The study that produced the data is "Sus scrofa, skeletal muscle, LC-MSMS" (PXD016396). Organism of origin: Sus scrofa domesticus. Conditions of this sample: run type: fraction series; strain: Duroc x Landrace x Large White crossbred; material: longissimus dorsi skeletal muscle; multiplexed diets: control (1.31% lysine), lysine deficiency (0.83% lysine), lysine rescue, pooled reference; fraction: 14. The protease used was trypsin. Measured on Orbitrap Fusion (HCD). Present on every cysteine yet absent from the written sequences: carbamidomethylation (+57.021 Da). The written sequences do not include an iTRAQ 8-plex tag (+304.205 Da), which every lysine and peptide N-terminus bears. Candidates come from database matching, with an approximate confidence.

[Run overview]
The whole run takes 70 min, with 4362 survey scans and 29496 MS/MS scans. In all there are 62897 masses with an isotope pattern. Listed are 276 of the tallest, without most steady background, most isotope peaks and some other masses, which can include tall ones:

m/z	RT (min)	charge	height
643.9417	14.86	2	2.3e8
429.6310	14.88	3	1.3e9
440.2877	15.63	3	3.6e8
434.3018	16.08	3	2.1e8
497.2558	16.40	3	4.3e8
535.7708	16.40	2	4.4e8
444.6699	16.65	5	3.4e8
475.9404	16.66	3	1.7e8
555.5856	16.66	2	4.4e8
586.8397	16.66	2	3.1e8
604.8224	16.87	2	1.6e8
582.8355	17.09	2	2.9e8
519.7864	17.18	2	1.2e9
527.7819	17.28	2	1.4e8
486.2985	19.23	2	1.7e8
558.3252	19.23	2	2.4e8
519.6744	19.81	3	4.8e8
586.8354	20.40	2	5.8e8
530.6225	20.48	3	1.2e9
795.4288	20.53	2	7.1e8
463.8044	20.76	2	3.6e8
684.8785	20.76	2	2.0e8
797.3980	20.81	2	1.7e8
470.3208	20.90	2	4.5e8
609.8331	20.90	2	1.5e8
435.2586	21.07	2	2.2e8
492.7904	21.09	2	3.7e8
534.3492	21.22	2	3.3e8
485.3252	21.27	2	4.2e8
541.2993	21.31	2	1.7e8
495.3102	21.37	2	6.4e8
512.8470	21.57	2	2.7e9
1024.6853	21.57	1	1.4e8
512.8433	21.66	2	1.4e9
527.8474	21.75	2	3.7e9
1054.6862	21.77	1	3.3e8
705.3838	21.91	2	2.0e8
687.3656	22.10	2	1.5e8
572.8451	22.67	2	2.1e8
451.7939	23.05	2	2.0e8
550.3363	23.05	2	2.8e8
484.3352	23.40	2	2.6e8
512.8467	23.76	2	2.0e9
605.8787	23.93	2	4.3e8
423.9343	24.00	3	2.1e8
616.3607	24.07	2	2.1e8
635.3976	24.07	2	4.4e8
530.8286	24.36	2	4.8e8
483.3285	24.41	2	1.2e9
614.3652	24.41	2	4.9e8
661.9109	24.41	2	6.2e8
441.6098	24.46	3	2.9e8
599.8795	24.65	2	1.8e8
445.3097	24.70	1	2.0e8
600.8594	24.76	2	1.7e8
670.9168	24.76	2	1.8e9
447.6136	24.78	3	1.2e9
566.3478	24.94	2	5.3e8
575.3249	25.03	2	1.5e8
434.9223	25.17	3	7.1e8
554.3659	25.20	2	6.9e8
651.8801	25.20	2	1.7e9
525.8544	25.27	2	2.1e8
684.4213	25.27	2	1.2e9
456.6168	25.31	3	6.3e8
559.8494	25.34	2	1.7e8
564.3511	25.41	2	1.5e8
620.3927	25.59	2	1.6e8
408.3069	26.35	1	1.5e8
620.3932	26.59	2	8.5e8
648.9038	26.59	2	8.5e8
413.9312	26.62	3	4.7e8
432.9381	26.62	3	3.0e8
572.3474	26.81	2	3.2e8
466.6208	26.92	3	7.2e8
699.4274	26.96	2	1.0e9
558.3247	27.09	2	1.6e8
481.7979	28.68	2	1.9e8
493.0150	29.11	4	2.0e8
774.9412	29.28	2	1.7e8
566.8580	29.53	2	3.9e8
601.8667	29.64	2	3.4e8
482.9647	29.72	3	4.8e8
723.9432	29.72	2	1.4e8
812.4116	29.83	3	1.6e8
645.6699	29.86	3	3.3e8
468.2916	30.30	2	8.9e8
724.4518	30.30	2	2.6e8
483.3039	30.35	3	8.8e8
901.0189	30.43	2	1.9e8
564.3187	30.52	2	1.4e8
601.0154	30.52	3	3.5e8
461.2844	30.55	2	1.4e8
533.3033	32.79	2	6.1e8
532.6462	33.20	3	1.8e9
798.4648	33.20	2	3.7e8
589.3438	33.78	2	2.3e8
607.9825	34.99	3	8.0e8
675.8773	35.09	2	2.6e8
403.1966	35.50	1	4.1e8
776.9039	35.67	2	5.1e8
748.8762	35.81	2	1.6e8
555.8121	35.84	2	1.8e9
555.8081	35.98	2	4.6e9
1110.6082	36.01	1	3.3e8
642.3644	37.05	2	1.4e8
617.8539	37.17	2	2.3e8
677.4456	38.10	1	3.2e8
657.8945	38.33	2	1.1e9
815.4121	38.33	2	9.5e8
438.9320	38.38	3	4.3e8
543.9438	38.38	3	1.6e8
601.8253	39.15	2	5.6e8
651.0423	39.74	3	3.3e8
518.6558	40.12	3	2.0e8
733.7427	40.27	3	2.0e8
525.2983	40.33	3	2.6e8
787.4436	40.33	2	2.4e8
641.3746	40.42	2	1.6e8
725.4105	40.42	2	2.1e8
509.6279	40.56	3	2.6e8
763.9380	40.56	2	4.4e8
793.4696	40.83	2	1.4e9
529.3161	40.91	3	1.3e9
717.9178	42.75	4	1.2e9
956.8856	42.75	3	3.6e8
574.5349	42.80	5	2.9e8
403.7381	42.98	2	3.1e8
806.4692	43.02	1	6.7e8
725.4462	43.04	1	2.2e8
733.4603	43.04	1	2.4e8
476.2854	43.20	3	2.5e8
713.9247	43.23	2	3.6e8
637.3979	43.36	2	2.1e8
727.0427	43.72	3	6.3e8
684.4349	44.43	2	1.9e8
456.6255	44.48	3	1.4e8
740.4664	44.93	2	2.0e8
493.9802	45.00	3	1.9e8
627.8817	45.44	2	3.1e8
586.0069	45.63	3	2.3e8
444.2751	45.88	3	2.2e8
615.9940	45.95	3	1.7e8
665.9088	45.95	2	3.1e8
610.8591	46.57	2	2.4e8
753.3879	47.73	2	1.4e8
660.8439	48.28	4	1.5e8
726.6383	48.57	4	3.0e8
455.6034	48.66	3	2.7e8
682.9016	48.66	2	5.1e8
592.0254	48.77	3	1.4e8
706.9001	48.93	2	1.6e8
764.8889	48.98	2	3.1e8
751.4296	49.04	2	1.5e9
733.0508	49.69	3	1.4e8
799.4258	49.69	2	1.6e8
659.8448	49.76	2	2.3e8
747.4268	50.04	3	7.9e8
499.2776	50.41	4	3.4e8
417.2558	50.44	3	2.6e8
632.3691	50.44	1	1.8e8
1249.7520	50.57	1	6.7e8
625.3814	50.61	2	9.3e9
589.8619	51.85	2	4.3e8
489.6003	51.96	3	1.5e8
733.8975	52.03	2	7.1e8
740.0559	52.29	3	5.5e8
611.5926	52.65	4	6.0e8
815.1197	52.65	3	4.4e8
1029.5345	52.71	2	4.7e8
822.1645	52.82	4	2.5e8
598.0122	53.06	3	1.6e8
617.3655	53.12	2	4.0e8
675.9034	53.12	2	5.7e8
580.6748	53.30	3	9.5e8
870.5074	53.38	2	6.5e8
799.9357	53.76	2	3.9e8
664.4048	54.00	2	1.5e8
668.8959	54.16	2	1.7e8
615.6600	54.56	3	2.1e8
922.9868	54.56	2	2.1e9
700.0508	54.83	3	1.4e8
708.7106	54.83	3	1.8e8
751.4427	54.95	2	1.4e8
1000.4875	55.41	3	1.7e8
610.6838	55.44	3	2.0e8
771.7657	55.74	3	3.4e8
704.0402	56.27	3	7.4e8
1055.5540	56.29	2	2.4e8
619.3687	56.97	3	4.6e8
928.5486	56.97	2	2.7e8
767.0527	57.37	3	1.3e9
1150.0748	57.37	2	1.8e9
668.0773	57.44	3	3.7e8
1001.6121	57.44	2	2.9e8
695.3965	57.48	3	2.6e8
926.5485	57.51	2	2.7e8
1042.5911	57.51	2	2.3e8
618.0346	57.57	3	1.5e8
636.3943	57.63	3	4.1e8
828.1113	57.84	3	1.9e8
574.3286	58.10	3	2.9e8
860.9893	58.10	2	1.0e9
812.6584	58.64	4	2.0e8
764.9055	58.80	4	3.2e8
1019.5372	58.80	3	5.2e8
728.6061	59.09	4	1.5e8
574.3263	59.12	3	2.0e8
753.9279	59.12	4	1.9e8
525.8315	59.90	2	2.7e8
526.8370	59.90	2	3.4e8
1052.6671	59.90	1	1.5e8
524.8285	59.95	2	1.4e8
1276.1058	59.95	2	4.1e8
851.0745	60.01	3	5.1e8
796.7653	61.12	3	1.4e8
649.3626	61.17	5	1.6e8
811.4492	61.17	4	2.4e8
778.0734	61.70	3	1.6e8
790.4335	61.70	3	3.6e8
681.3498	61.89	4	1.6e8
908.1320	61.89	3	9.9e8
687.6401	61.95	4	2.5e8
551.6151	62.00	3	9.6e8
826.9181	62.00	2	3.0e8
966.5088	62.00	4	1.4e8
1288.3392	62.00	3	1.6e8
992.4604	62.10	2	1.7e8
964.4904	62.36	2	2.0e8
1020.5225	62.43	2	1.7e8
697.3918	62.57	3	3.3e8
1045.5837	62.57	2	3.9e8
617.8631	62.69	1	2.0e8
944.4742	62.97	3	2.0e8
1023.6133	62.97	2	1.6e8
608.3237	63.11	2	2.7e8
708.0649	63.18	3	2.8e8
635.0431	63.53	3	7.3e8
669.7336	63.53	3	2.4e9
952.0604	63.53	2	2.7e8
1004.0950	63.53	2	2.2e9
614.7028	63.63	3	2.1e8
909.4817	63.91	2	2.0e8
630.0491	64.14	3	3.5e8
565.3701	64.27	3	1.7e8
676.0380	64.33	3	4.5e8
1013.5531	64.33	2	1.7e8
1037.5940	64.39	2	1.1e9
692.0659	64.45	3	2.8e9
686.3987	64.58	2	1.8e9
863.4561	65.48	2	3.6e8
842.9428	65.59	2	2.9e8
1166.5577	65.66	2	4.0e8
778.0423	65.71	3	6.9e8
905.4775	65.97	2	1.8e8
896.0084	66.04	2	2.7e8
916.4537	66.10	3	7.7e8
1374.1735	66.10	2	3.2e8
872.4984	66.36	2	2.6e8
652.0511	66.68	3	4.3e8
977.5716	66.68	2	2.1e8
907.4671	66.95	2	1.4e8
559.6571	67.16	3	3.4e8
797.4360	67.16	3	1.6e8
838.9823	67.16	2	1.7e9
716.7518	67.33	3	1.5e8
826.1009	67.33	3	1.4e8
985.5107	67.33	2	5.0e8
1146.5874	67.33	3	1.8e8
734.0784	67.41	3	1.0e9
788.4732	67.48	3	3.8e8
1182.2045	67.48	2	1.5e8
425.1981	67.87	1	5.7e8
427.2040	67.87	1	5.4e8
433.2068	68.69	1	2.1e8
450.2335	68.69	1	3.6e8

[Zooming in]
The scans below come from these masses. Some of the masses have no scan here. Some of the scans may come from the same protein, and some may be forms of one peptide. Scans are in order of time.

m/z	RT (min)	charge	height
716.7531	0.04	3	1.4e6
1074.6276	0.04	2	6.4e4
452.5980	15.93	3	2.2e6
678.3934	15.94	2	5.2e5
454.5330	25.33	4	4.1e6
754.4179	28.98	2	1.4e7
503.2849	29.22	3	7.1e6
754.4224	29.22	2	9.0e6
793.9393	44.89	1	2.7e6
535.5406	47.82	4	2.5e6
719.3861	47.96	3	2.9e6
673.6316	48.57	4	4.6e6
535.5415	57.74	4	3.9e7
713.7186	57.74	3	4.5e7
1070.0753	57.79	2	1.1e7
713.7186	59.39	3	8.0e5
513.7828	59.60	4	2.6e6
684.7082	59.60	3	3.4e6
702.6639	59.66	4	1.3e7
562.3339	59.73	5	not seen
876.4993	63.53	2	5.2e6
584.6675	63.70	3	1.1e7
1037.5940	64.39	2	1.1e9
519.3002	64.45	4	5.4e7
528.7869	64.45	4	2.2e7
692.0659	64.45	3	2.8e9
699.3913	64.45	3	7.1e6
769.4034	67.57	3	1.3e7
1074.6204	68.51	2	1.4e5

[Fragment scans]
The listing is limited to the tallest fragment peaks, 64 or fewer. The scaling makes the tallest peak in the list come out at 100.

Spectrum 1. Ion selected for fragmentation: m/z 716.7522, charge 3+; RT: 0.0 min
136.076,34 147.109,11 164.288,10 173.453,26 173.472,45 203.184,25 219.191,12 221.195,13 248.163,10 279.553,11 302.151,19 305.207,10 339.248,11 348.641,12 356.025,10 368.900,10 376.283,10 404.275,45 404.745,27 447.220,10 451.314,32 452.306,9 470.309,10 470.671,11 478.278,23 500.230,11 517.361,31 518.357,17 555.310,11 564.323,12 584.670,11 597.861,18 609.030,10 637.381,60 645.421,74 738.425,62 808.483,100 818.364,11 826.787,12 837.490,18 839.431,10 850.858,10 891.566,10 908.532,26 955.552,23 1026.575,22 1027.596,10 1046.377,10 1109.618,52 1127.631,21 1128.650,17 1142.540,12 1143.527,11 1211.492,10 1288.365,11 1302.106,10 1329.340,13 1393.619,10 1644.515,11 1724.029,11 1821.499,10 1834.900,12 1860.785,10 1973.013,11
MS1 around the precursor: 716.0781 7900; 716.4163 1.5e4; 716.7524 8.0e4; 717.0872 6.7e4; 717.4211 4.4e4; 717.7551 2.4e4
Peak assignments: y1 at 451.314; y3 at 637.381; y4 at 738.425; y5 at 837.490; y6 at 908.532; b1 at 404.275; b2 at 517.361; b3 at 645.421; b4 at 808.483; b5 at 955.552; b6 at 1026.575; b7 at 1127.631; b7-H2O at 1109.618; a1 at 376.283; immonium Y at 136.076
Best match: VIQYFATIAVTGEK (confident, 99%)
From: Myosin-1 (MYH1, Q9TV61) (or a close relative)

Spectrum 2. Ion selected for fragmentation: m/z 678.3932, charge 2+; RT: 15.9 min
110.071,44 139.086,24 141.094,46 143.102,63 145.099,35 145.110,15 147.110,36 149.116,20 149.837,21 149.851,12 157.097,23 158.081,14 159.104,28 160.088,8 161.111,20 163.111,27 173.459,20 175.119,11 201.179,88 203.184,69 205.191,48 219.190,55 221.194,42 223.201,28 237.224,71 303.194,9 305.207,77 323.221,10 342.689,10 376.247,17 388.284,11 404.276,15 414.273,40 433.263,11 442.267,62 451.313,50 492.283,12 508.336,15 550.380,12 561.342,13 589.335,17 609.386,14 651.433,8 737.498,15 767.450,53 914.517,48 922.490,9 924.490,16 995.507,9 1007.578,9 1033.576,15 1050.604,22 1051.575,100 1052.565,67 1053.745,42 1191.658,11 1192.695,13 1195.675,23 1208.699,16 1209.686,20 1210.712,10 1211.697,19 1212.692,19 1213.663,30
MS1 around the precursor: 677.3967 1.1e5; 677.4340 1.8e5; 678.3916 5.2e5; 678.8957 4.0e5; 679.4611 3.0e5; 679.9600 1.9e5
Peak assignments: y1 at 451.313; y2 at 508.336; y3 at 609.386; y5 at 767.450; y6 at 914.517; b1 at 442.267; b2 at 589.335; a1 at 414.273; a2 at 561.342; immonium H at 110.071
Best match: HFGTTGK (confident, 98%)
From: Myosin-1 (MYH1, Q9TV61) (or a close relative)

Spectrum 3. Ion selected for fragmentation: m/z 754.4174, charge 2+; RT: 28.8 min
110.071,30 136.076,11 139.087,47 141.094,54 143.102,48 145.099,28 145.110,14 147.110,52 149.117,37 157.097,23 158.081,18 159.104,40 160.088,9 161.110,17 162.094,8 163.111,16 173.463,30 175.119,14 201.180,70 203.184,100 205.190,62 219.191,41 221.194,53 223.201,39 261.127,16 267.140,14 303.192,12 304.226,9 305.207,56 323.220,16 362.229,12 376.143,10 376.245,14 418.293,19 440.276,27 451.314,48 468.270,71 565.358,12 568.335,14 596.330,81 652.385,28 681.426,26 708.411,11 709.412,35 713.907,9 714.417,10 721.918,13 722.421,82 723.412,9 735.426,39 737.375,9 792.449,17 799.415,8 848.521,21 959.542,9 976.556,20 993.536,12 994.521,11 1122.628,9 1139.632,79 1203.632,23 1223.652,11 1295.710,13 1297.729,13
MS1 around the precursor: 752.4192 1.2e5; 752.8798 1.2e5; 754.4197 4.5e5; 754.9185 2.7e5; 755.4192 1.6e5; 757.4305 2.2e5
Peak assignments: y1 at 451.314; y2 at 565.358; y3 at 652.385; y4 at 799.415; b1 at 468.270; b2 at 596.330; b3 at 709.412; y4-CH4SO at 735.426; y6-CH4SO at 976.556; b4-CH4SO at 792.449; a1 at 440.276; a2 at 568.335; a3 at 681.426; parent-CH4SO^2 at 722.421; immonium Y at 136.076; cleaved tag at 305.207
Best match: YQIM[+15.9949]SNK (confident, 99%)
From: Myosin-1 (MYH1, Q9TV61) (or a close relative)

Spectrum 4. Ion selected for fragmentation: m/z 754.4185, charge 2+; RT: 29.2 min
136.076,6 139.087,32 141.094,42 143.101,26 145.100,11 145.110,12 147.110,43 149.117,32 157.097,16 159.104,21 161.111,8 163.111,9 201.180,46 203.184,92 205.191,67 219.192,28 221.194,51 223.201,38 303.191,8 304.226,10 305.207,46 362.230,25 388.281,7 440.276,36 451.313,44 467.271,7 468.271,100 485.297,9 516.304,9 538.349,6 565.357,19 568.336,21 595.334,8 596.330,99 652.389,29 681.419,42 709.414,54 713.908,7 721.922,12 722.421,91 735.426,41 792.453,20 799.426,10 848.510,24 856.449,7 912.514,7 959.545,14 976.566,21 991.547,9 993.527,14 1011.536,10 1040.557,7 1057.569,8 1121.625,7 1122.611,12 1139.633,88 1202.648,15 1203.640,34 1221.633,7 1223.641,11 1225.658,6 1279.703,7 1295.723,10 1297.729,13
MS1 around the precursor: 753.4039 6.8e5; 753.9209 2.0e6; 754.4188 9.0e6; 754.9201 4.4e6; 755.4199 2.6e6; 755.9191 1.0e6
Same precursor as scan 3 and at about the same time. The peaks in common include scan 3's b1, b2, b3, y1, y2, y3 and y4.
Peak assignments: y1 at 451.313; y2 at 565.357; y3 at 652.389; y4 at 799.426; y5 at 912.514; y6 at 1040.557; b1 at 468.271; b2 at 596.330; b3 at 709.414; b4 at 856.449; y4-CH4SO at 735.426; y5-CH4SO at 848.510; y6-CH4SO at 976.566; b4-CH4SO at 792.453; b6-CH4SO at 993.527; a1 at 440.276; a2 at 568.336; a3 at 681.419; parent-CH4SO^2 at 722.421; immonium Y at 136.076
Best match: YQIM[+15.9949]SNK (confident, 99%)
From: Myosin-1 (MYH1, Q9TV61) (or a close relative)

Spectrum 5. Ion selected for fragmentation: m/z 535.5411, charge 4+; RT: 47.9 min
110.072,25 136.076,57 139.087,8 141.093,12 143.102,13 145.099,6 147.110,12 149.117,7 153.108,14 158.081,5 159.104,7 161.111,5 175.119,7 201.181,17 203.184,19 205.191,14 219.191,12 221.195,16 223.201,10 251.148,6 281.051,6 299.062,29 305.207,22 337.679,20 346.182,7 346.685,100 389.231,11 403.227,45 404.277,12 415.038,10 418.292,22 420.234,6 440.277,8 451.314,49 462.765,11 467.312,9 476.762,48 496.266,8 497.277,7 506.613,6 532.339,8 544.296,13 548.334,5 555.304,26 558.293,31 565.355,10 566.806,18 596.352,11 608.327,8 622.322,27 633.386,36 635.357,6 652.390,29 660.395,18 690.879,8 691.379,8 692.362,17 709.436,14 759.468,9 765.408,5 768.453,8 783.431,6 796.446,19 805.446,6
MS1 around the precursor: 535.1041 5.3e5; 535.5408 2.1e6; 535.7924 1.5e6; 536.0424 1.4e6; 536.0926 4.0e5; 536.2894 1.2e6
Relative to scan 4, this peptide measures about 631.31 Da heavier. The peaks in common include scan 4's y1, y2 and y3.
Peak assignments: y1 at 451.314; y2 at 565.355; y3 at 652.390; y4 at 783.431; b2 at 555.304; b3 at 692.362; b3^2 at 346.685; b4 at 805.446; b4^2 at 403.227; b5^2 at 476.762; b6^2 at 558.293; b7^2 at 622.322; y2-NH3 at 548.334; y3-NH3 at 635.357; b3-H2O^2 at 337.679; internal HI at 251.148; immonium H at 110.072; immonium Y at 136.076
Best match: SYHIFYQIMSNK (confident, 99%)
From: Myosin-1 (MYH1, Q9TV61) (or a close relative)

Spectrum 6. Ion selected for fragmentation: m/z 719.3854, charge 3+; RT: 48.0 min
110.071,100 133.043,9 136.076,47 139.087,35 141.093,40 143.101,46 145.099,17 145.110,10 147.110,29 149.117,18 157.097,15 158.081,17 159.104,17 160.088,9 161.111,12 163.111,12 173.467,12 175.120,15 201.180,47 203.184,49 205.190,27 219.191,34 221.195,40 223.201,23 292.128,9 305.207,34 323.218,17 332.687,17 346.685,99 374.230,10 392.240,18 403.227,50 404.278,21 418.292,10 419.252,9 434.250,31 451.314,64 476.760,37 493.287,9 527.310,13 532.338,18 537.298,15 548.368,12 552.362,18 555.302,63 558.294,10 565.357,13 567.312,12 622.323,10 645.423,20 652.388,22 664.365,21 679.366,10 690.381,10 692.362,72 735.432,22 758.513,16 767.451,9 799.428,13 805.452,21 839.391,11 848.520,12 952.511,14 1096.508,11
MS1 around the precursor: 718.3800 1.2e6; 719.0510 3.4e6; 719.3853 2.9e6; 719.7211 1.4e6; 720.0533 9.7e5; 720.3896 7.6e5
Peak assignments: y1 at 451.314; y2 at 565.357; y3 at 652.388; y4 at 799.428; b1 at 392.240; b2 at 555.302; b3 at 692.362; b3^2 at 346.685; b4 at 805.452; b4^2 at 403.227; b5 at 952.511; b5^2 at 476.760; b6^2 at 558.294; b7^2 at 622.323; b2-H2O at 537.298; a2 at 527.310; a3 at 664.365; internal YQ at 292.128; immonium H at 110.071; immonium Y at 136.076
Best match: SYHIFYQIM[+15.9949]SNK isolated at M+1 (confident, 99%)
From: Myosin-1 (MYH1, Q9TV61) (or a close relative)

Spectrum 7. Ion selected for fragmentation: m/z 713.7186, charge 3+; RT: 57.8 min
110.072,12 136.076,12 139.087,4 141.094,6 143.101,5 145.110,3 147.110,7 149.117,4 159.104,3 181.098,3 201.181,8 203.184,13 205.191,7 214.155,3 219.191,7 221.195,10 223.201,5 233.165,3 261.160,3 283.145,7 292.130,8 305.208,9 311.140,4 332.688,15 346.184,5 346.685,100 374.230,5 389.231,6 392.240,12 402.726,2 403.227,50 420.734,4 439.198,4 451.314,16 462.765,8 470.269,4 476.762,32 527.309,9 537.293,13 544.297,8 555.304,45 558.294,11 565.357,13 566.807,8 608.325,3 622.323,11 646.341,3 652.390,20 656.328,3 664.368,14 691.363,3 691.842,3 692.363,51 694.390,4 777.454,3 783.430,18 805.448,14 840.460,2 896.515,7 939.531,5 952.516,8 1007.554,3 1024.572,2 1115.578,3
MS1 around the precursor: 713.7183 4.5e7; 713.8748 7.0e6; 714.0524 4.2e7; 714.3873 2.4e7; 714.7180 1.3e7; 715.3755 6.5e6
Same neutral mass as scan 5, at another charge, but 10 min later. Recurring here: that scan's b4^2, b5^2, b6^2, b7^2, y1, y2, y3 and y4.
Peak assignments: y1 at 451.314; y2 at 565.357; y3 at 652.390; y4 at 783.430; y5 at 896.515; y6 at 1024.572; b1 at 392.240; b2 at 555.304; b3 at 692.363; b3^2 at 346.685; b4 at 805.448; b4^2 at 403.227; b5 at 952.516; b5^2 at 476.762; b6 at 1115.578; b6^2 at 558.294; b7^2 at 622.323; y6-NH3 at 1007.554; b2-H2O at 537.293; a2 at 527.309; a3 at 664.368; a4 at 777.454; internal IF-CO at 233.165; internal IF at 261.160; internal FY-CO at 283.145; internal YQ at 292.130; internal FY at 311.140; internal FYQ at 439.198; immonium H at 110.072; immonium Y at 136.076
Best match: SYHIFYQIMSNK (confident, 99%)
From: Myosin-1 (MYH1, Q9TV61) (or a close relative)

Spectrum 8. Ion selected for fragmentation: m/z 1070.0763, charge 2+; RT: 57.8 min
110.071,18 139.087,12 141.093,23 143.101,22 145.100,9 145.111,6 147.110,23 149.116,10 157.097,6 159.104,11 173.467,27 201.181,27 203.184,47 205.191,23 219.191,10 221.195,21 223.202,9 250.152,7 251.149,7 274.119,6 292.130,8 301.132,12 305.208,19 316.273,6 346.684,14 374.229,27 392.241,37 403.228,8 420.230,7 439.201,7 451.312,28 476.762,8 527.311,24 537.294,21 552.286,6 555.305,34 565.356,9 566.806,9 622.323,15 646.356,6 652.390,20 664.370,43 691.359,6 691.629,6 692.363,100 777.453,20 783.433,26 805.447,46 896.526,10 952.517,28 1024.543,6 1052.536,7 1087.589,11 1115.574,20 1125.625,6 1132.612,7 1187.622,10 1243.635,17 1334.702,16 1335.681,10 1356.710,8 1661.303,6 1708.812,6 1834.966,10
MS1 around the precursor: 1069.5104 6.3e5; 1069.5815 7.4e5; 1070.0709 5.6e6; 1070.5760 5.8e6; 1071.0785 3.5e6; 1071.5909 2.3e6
The same neutral mass as scan 5, in a different charge state, but 10 min later. The peaks in common include scan 5's b2, b3, b4, b7^2, y1, y2, y3 and y4.
Peak assignments: y1 at 451.312; y2 at 565.356; y3 at 652.390; y4 at 783.433; y5 at 896.526; y7 at 1187.622; y8 at 1334.702; b1 at 392.241; b2 at 555.305; b3 at 692.363; b4 at 805.447; b5 at 952.517; b6 at 1115.574; b7 at 1243.635; b7^2 at 622.323; b8 at 1356.710; b2-H2O at 537.294; a2 at 527.311; a3 at 664.370; a4 at 777.453; internal HI at 251.149; internal YQ at 292.130; immonium H at 110.071
Best match: SYHIFYQIMSNK (confident, 99%)
From: Myosin-1 (MYH1, Q9TV61) (or a close relative)

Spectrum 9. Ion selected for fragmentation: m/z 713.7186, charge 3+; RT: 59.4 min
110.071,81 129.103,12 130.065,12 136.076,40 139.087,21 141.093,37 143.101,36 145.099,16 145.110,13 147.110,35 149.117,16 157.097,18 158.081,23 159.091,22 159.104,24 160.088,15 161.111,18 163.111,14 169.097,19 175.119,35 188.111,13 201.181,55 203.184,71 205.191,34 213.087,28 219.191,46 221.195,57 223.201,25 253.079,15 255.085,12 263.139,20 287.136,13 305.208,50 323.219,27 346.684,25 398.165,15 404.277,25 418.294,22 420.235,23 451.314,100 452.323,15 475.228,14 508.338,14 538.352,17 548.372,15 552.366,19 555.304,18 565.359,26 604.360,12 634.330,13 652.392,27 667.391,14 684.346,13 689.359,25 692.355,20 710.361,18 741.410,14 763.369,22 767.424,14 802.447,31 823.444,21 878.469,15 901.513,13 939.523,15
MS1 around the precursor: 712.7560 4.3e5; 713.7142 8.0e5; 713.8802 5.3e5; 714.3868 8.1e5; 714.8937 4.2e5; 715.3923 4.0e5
Same precursor as scan 7, but 2 min later. The peaks in common include scan 7's b2, b3, b3^2, y1, y2 and y3.
Peak assignments: y1 at 451.314; y2 at 565.359; y3 at 652.392; b2 at 555.304; b3 at 692.355; b3^2 at 346.684; immonium H at 110.071; immonium Y at 136.076
Best match: SYHIFYQIMSNK (probable, 90%)
From: Myosin-1 (MYH1, Q9TV61) (or a close relative)

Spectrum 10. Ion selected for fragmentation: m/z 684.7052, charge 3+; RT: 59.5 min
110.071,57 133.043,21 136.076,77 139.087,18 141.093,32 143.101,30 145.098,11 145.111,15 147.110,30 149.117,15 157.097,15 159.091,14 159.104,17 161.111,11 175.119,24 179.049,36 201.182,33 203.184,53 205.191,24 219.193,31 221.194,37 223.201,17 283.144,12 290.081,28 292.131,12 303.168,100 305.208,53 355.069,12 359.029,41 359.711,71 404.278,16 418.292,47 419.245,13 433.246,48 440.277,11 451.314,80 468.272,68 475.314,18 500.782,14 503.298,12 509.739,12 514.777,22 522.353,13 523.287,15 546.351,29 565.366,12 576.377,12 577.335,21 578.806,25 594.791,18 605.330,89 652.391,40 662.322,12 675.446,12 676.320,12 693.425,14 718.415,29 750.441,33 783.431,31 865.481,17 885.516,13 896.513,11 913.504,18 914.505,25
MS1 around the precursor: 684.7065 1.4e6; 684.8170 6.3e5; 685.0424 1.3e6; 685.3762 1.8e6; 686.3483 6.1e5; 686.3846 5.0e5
Against scan 7, this peptide measures about 87.04 Da lighter. Shared peaks include that scan's y1, y3, y4 and y5. Shifted by that mass, divided by the ion's charge: that scan's b2 to 468.272 (b1 here), b3 to 605.330 (b2 here), b3^2 to 303.168 (b2^2 here), b4 to 718.415 (b3 here), b4^2 to 359.711 (b3^2 here).
Peak assignments: y1 at 451.314; y3 at 652.391; y4 at 783.431; y5 at 896.513; b1 at 468.272; b2 at 605.330; b2^2 at 303.168; b3 at 718.415; b3^2 at 359.711; b4 at 865.481; b4^2 at 433.246; b5^2 at 514.777; b6^2 at 578.806; a1 at 440.277; a2 at 577.335; immonium H at 110.071; immonium Y at 136.076
Best match: YHIFYQIMSNK (confident, 99%)
From: Myosin-1 (MYH1, Q9TV61) (or a close relative)

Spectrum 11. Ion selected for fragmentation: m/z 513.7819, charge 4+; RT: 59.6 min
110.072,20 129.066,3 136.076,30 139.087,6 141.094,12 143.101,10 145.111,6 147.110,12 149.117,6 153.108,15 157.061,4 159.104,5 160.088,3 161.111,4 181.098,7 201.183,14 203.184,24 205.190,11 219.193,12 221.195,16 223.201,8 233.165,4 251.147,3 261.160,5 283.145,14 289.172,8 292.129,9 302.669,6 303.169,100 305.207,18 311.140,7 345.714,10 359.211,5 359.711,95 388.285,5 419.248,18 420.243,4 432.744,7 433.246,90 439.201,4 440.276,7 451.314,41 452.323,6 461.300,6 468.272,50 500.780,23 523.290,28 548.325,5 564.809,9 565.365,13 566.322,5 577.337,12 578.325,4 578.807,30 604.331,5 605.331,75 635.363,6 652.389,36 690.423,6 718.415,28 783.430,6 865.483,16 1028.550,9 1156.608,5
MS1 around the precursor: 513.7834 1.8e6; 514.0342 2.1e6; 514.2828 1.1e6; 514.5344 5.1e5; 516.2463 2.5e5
Same neutral mass as scan 10, at another charge and at about the same time. Shared peaks include that scan's b3, b3^2, b4, b4^2, b6^2, y1, y3 and y4.
Peak assignments: y1 at 451.314; y2 at 565.365; y3 at 652.389; y4 at 783.430; b1 at 468.272; b2 at 605.331; b2^2 at 303.169; b3 at 718.415; b3^2 at 359.711; b4 at 865.483; b4^2 at 433.246; b5 at 1028.550; b6 at 1156.608; b6^2 at 578.807; y2-NH3 at 548.325; y3-NH3 at 635.363; a1 at 440.276; a2 at 577.337; a3 at 690.423; internal IF-CO at 233.165; internal HI at 251.147; internal IF at 261.160; internal FY-CO at 283.145; internal YQ at 292.129; internal FY at 311.140; immonium H at 110.072; immonium Y at 136.076
Best match: YHIFYQIMSNK (confident, 99%)
From: Myosin-1 (MYH1, Q9TV61) (or a close relative)

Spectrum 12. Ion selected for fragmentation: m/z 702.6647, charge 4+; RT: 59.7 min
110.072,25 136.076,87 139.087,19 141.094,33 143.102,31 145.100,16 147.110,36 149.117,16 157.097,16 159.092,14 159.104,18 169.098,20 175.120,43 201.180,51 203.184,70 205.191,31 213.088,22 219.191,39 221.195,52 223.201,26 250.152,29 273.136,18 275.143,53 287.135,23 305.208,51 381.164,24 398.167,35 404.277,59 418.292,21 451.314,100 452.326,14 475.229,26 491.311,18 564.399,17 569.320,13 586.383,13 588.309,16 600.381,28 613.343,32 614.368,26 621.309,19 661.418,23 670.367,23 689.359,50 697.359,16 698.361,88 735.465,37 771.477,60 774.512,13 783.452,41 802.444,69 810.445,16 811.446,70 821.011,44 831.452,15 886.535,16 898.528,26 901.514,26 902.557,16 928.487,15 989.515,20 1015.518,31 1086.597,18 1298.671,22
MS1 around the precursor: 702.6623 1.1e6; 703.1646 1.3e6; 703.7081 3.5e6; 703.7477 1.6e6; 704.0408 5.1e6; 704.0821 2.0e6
Peak assignments: y1 at 451.314; y2 at 564.399; y4 at 735.465; y5 at 898.528; b1 at 404.277; b2 at 491.311; b5^2 at 600.381; b9^2 at 771.477; b10^2 at 821.011; b11^2 at 886.535; y3-NH3 at 661.418; b3-H2O at 586.383; immonium H at 110.072; immonium Y at 136.076
Best match: VSIYKLTGAVMHYGNLK isolated at M+1 (confident, 99%)
From: Myosin-1 (MYH1, Q9TV61) (or a close relative)

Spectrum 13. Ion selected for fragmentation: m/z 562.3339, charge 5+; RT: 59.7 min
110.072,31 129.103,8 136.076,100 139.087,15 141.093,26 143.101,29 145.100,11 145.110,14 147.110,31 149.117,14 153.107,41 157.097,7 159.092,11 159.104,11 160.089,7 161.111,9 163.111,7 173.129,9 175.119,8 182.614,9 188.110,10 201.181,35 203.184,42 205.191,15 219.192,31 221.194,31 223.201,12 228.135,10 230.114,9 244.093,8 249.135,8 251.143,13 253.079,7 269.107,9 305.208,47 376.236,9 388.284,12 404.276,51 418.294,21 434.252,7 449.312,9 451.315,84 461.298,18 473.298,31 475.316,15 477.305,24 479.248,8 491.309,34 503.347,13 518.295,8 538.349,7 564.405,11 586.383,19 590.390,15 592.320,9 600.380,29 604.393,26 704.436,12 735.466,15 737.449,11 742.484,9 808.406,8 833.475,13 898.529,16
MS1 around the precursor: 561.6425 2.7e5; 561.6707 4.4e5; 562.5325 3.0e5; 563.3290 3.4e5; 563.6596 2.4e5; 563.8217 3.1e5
Peak assignments: y1 at 451.315; y2 at 564.405; y4 at 735.466; y5 at 898.529; y6^2 at 518.295; b1 at 404.276; b2 at 491.309; b3 at 604.393; b5^2 at 600.380; b2-H2O at 473.298; b3-H2O at 586.383; internal GAV at 228.135; internal TGA at 230.114; immonium H at 110.072; immonium Y at 136.076
Best match: VSIYKLTGAVMHYGNLK isolated at M+1 (confident, 99%)
From: Myosin-1 (MYH1, Q9TV61) (or a close relative)

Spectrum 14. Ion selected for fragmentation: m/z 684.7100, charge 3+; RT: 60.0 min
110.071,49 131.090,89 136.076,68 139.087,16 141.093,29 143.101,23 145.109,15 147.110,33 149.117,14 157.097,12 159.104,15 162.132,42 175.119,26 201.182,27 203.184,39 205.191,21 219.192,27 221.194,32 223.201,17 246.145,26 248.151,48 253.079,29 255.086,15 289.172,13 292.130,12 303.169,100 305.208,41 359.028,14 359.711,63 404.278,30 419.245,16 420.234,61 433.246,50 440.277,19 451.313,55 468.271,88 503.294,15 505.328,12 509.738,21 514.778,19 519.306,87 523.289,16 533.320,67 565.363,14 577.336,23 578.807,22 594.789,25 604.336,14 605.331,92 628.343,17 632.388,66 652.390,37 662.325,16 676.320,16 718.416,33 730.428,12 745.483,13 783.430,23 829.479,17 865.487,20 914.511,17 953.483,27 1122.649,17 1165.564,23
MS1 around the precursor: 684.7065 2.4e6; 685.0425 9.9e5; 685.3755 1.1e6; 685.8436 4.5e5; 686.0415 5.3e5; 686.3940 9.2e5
The same neutral mass as scan 11, at another charge and at about the same time. Recurring here: scan 11's b3^2, b4, b4^2, b6^2, y1, y2, y3 and y4.
Peak assignments: y1 at 451.313; y2 at 565.363; y3 at 652.390; y4 at 783.430; b1 at 468.271; b2 at 605.331; b2^2 at 303.169; b3 at 718.416; b3^2 at 359.711; b4 at 865.487; b4^2 at 433.246; b5^2 at 514.778; b6^2 at 578.807; a1 at 440.277; a2 at 577.336; immonium H at 110.071; immonium Y at 136.076
Best match: YHIFYQIMSNK (confident, 99%)
From: Myosin-1 (MYH1, Q9TV61) (or a close relative)

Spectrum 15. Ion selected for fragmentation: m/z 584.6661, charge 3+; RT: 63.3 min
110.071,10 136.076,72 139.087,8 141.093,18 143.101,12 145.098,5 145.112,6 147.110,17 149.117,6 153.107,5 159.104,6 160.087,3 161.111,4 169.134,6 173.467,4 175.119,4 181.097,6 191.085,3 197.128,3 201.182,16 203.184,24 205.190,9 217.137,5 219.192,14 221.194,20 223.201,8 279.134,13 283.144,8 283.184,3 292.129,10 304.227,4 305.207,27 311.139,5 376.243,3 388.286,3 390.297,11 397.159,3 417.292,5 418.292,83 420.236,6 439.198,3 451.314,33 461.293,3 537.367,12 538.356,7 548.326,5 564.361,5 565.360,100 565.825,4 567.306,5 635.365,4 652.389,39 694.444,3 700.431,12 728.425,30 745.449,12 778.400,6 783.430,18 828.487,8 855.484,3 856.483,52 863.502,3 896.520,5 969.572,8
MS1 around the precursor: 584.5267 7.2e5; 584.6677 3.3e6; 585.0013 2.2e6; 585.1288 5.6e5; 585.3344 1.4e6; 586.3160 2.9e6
Compared with scan 10, the neutral mass is about 300.12 Da lighter. Recurring here: scan 10's y1, y3, y4 and y5. Moved by the same mass: scan 10's b3 to 418.292 (b1 here), b4 to 565.360 (b2 here).
Peak assignments: y1 at 451.314; y2^2 at 283.184; y3 at 652.389; y4 at 783.430; y5 at 896.520; b1 at 418.292; b2 at 565.360; b3 at 728.425; b4 at 856.483; b5 at 969.572; y2-NH3 at 548.326; y3-NH3 at 635.365; a1 at 390.297; a2 at 537.367; a3 at 700.431; a4 at 828.487; internal FY-CO at 283.144; internal YQ at 292.129; internal FY at 311.139; internal FYQ at 439.198; immonium Y at 136.076
Best match: IFYQIMSNK (confident, 99%)
From: Myosin-1 (MYH1, Q9TV61) (or a close relative)

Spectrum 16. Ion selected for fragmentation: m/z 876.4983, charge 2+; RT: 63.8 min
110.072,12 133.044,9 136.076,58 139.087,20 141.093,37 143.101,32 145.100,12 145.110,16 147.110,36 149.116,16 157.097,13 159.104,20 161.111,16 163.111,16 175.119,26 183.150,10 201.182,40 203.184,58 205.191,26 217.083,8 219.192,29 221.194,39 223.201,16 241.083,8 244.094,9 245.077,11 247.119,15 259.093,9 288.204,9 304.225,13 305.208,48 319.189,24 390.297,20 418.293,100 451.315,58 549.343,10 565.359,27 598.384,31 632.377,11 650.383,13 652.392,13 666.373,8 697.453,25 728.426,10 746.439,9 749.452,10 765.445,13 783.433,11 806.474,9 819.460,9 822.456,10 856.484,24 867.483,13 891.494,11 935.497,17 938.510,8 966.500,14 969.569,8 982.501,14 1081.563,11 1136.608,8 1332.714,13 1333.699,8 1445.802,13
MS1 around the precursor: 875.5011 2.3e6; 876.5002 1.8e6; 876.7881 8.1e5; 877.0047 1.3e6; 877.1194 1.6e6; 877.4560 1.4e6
The same neutral mass as scan 15, at another charge. The peaks in common include scan 15's b1, b2, b3, b4, b5, y1, y3 and y4.
Peak assignments: y1 at 451.315; y3 at 652.392; y4 at 783.433; b1 at 418.293; b2 at 565.359; b3 at 728.426; b4 at 856.484; b5 at 969.569; a1 at 390.297; parent-H2O^2 at 867.483; immonium Y at 136.076
Best match: IFYQIMSNK (confident, 99%)
From: Myosin-1 (MYH1, Q9TV61) (or a close relative)

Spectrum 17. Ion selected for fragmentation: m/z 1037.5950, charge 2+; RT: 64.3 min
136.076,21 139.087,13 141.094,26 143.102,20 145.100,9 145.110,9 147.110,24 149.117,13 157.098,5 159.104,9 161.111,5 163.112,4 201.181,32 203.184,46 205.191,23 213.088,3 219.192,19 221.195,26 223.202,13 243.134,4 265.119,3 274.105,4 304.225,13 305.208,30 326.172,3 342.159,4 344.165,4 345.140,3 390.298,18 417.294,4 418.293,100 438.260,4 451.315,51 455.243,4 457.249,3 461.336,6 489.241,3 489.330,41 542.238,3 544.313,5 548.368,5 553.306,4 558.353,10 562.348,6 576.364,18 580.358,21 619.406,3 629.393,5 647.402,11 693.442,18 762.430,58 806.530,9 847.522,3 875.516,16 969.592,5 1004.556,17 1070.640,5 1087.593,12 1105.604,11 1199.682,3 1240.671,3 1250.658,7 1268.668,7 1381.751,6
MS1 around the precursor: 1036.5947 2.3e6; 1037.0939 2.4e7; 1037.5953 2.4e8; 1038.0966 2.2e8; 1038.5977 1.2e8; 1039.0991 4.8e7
Peak assignments: y1 at 451.315; y2 at 580.358; y3 at 693.442; y4 at 806.530; y5 at 969.592; y6 at 1070.640; y7 at 1199.682; b1 at 418.293; b2 at 489.330; b3 at 576.364; b4 at 647.402; b5 at 762.430; b6 at 875.516; b7 at 1004.556; b8 at 1105.604; b9 at 1268.668; b10 at 1381.751; y2-H2O at 562.348; b3-H2O at 558.353; b4-H2O at 629.393; b8-H2O at 1087.593; b9-H2O at 1250.658; a1 at 390.298; a2 at 461.336; a3 at 548.368; a4 at 619.406; a6 at 847.522; a9 at 1240.671; internal IE at 243.134; internal TY at 265.119; internal SAD at 274.105; internal ASAD at 345.140; immonium Y at 136.076
Best match: LASADIETYLLEK (confident, 99%)
From: Myosin-1 (MYH1, Q9TV61) (or a close relative)

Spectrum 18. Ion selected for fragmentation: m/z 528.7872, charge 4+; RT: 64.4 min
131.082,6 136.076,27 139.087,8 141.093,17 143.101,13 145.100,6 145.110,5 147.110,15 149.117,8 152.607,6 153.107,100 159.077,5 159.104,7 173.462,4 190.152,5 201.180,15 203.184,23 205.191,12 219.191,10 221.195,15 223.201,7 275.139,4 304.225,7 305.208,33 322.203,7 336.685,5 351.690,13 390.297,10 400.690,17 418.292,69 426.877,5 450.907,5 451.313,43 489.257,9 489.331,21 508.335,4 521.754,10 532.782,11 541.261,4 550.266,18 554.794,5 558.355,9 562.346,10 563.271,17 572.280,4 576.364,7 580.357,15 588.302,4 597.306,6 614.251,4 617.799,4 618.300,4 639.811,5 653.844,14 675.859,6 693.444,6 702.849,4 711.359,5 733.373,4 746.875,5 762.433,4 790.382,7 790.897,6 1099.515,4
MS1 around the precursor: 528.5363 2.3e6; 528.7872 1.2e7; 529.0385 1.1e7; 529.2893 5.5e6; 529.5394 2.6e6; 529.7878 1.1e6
Peak assignments: -
Best match: none found

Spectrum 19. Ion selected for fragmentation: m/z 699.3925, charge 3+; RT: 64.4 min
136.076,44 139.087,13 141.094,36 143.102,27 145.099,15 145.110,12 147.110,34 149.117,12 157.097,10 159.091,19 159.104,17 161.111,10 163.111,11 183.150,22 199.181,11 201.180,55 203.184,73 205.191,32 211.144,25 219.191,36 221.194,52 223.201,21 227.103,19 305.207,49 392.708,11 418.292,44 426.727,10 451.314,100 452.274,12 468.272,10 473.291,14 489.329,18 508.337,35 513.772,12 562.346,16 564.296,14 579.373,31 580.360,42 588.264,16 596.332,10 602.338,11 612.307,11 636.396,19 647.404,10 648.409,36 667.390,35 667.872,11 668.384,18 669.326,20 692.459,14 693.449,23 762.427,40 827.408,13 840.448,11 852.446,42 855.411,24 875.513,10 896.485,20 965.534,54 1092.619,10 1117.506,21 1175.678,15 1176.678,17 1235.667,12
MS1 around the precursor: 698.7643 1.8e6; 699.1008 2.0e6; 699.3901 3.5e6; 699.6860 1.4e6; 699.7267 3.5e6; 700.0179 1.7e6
Against scan 17, this peptide measures about 21.98 Da heavier. Recurring here: scan 17's b1, b2, b4, b5, b6, y1, y2 and y3.
Peak assignments: y1 at 451.314; y2 at 580.360; y3 at 693.449; y8^2 at 667.872; b1 at 418.292; b2 at 489.329; b4 at 647.404; b5 at 762.427; b6 at 875.513; y2-H2O at 562.346; y7-H2O^2 at 602.338; immonium Y at 136.076
Best match: LASADIETYLLEK + a sodium ion in place of a proton (+21.982 Da) (site open) (probable, 90%)
From: Myosin-1 (MYH1, Q9TV61) (or a close relative)

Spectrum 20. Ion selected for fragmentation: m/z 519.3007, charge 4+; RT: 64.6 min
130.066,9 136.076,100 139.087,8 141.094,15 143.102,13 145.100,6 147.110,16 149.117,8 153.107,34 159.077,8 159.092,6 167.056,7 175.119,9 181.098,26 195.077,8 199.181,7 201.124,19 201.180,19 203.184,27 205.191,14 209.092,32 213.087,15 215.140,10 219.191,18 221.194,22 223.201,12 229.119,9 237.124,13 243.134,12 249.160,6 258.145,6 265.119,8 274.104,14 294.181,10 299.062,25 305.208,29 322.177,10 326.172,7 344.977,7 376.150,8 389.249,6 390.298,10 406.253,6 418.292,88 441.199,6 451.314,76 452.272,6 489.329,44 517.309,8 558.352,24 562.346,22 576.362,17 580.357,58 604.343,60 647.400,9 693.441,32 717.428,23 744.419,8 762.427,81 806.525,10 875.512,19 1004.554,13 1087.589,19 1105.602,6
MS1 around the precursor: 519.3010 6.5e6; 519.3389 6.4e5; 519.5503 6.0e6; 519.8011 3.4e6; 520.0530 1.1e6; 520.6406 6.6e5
Same neutral mass as scan 17, in a different charge state and at about the same time. The peaks in common include scan 17's b5, b6, b7, b8, y1, y2, y3 and y4.
Peak assignments: y1 at 451.314; y2 at 580.357; y3 at 693.441; y4 at 806.525; b1 at 418.292; b2 at 489.329; b3 at 576.362; b4 at 647.400; b5 at 762.427; b6 at 875.512; b7 at 1004.554; b8 at 1105.602; y2-H2O at 562.346; b3-H2O at 558.352; b5-H2O at 744.419; b8-H2O at 1087.589; a1 at 390.298; internal AS at 159.077; internal DI-CO at 201.124; internal IE-CO at 215.140; internal DI at 229.119; internal TY-CO at 237.124; internal IE at 243.134; internal TY at 265.119; internal SAD at 274.104; immonium Y at 136.076
Best match: LASADIETYLLEK (confident, 99%)
From: Myosin-1 (MYH1, Q9TV61) (or a close relative)

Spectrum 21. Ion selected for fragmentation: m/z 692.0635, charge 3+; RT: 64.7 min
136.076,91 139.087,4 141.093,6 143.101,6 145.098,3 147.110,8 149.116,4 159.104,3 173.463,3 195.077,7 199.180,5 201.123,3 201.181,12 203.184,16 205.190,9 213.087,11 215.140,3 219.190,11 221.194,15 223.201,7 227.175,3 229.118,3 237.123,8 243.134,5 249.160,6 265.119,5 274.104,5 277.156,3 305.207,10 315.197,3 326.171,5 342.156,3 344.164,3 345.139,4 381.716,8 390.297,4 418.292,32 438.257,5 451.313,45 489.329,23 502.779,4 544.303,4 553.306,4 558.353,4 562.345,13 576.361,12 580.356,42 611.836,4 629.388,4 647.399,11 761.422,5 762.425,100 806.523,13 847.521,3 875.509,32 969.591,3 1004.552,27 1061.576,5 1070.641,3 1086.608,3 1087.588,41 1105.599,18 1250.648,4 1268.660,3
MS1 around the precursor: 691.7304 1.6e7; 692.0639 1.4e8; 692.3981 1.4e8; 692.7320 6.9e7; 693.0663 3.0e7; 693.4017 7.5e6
Same neutral mass as scan 20, at another charge and at about the same time. The peaks in common include scan 20's b4, b5, b6, b7, b8, y1, y2 and y4.
Peak assignments: y1 at 451.313; y2 at 580.356; y4 at 806.523; y5 at 969.591; y6 at 1070.641; b1 at 418.292; b2 at 489.329; b3 at 576.361; b4 at 647.399; b5 at 762.425; b6 at 875.509; b7 at 1004.552; b8 at 1105.599; b9 at 1268.660; y2-H2O at 562.345; b3-H2O at 558.353; b4-H2O at 629.388; b8-H2O at 1087.588; b9-H2O at 1250.648; a1 at 390.297; internal LL-CO at 199.180; internal DI-CO at 201.123; internal LL at 227.175; internal DI at 229.118; internal TY-CO at 237.123; internal IE at 243.134; internal YL-CO at 249.160; internal TY at 265.119; internal SAD at 274.104; internal YL at 277.156; internal ASAD at 345.139; immonium Y at 136.076
Best match: LASADIETYLLEK (confident, 99%)
From: Myosin-1 (MYH1, Q9TV61) (or a close relative)

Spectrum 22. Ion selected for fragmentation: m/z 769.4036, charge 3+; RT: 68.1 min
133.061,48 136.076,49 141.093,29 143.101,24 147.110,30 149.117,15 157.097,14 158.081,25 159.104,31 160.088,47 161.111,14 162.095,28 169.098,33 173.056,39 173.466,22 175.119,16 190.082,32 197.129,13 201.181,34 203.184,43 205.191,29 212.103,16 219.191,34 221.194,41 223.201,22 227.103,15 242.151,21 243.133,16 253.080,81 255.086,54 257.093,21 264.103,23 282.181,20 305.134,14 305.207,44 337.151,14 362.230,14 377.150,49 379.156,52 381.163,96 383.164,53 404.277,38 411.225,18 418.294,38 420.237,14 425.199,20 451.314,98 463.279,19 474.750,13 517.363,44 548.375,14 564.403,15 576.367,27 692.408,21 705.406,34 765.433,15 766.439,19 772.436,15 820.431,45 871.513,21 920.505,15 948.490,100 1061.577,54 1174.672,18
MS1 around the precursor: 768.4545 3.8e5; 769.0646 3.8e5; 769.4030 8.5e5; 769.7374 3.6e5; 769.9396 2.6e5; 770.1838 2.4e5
Peak assignments: y1 at 133.061; y2 at 190.082; y3 at 337.151; b1 at 362.230; b2 at 463.279; b3 at 576.367; b4 at 705.406; b5 at 820.431; b6 at 948.490; b7 at 1061.577; b8 at 1174.672; y2-NH3 at 173.056; a3 at 548.375; a6 at 920.505
Best match: GTLEDQIISANPLLEAFGN (confident, 99%)
From: Myosin-1 (MYH1, Q9TV61) (or a close relative)

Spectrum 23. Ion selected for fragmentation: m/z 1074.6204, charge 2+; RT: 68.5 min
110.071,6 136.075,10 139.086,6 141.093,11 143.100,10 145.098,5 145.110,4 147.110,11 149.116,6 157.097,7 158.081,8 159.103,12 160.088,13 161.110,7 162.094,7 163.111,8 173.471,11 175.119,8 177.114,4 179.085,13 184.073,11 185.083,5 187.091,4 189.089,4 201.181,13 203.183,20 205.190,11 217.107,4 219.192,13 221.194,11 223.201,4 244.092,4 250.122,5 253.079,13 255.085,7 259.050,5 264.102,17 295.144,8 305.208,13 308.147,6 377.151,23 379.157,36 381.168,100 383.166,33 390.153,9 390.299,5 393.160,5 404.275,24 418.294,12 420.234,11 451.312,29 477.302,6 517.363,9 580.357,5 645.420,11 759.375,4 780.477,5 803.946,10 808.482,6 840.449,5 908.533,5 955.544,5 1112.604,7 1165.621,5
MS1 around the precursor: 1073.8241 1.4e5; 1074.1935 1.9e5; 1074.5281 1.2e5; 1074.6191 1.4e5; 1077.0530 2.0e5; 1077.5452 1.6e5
Same neutral mass as scan 1, in a different charge state, but 68 min later. Recurring here: scan 1's b1, b2, b3, b4, b5, y1 and y6.
Peak assignments: y1 at 451.312; y2 at 580.357; y6 at 908.533; b1 at 404.275; b2 at 517.363; b3 at 645.420; b4 at 808.482; b5 at 955.544; immonium Y at 136.075; cleaved tag at 305.208
Best match: VIQYFATIAVTGEK (probable, 90%)
From: Myosin-1 (MYH1, Q9TV61) (or a close relative)

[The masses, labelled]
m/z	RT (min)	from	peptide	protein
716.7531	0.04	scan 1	VIQYFATIAVTGEK	MYH1 (or a close relative)
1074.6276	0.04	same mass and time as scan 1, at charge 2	VIQYFATIAVTGEK	MYH1 (or a close relative)
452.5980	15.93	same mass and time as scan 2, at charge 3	HFGTTGK	MYH1 (or a close relative)
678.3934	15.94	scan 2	HFGTTGK	MYH1 (or a close relative)
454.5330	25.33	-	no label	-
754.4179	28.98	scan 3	YQIM[+15.9949]SNK	MYH1 (or a close relative)
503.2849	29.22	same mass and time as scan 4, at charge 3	YQIM[+15.9949]SNK	MYH1 (or a close relative)
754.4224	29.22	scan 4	YQIM[+15.9949]SNK	MYH1 (or a close relative)
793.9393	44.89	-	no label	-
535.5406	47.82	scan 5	SYHIFYQIMSNK	MYH1 (or a close relative)
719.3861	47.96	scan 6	SYHIFYQIM[+15.9949]SNK isolated at M+1	MYH1 (or a close relative)
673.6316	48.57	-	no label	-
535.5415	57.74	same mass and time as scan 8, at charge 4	SYHIFYQIMSNK	MYH1 (or a close relative)
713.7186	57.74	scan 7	SYHIFYQIMSNK	MYH1 (or a close relative)
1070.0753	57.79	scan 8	SYHIFYQIMSNK	MYH1 (or a close relative)
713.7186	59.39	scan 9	SYHIFYQIMSNK	MYH1 (or a close relative)
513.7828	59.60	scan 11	YHIFYQIMSNK	MYH1 (or a close relative)
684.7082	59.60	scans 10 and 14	YHIFYQIMSNK	MYH1 (or a close relative)
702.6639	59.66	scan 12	VSIYKLTGAVMHYGNLK isolated at M+1	MYH1 (or a close relative)
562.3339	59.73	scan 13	VSIYKLTGAVMHYGNLK isolated at M+1	MYH1 (or a close relative)
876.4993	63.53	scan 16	IFYQIMSNK	MYH1 (or a close relative)
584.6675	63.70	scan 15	IFYQIMSNK	MYH1 (or a close relative)
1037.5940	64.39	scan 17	LASADIETYLLEK	MYH1 (or a close relative)
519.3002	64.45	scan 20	LASADIETYLLEK	MYH1 (or a close relative)
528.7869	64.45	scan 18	no label	-
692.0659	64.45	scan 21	LASADIETYLLEK	MYH1 (or a close relative)
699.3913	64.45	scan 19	LASADIETYLLEK with a sodium ion in place of a proton (+21.982 Da) (unlocalised)	MYH1 (or a close relative)
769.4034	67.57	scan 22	GTLEDQIISANPLLEAFGN	MYH1 (or a close relative)
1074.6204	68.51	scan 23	VIQYFATIAVTGEK	MYH1 (or a close relative)

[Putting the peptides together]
- Scans 1, 2, 3, 4, 5, 6, 7, 8, 9, 10, 11, 12, 13, 14, 15, 16, 17, 19, 20, 21, 22 and 23: 9 peptides of Myosin-1 (MYH1, Q9TV61). These scans cover residues 192-205, 217-235, 254-273, 285-296 and 350-366 of its 1939 residues. Each could also come from a close relative.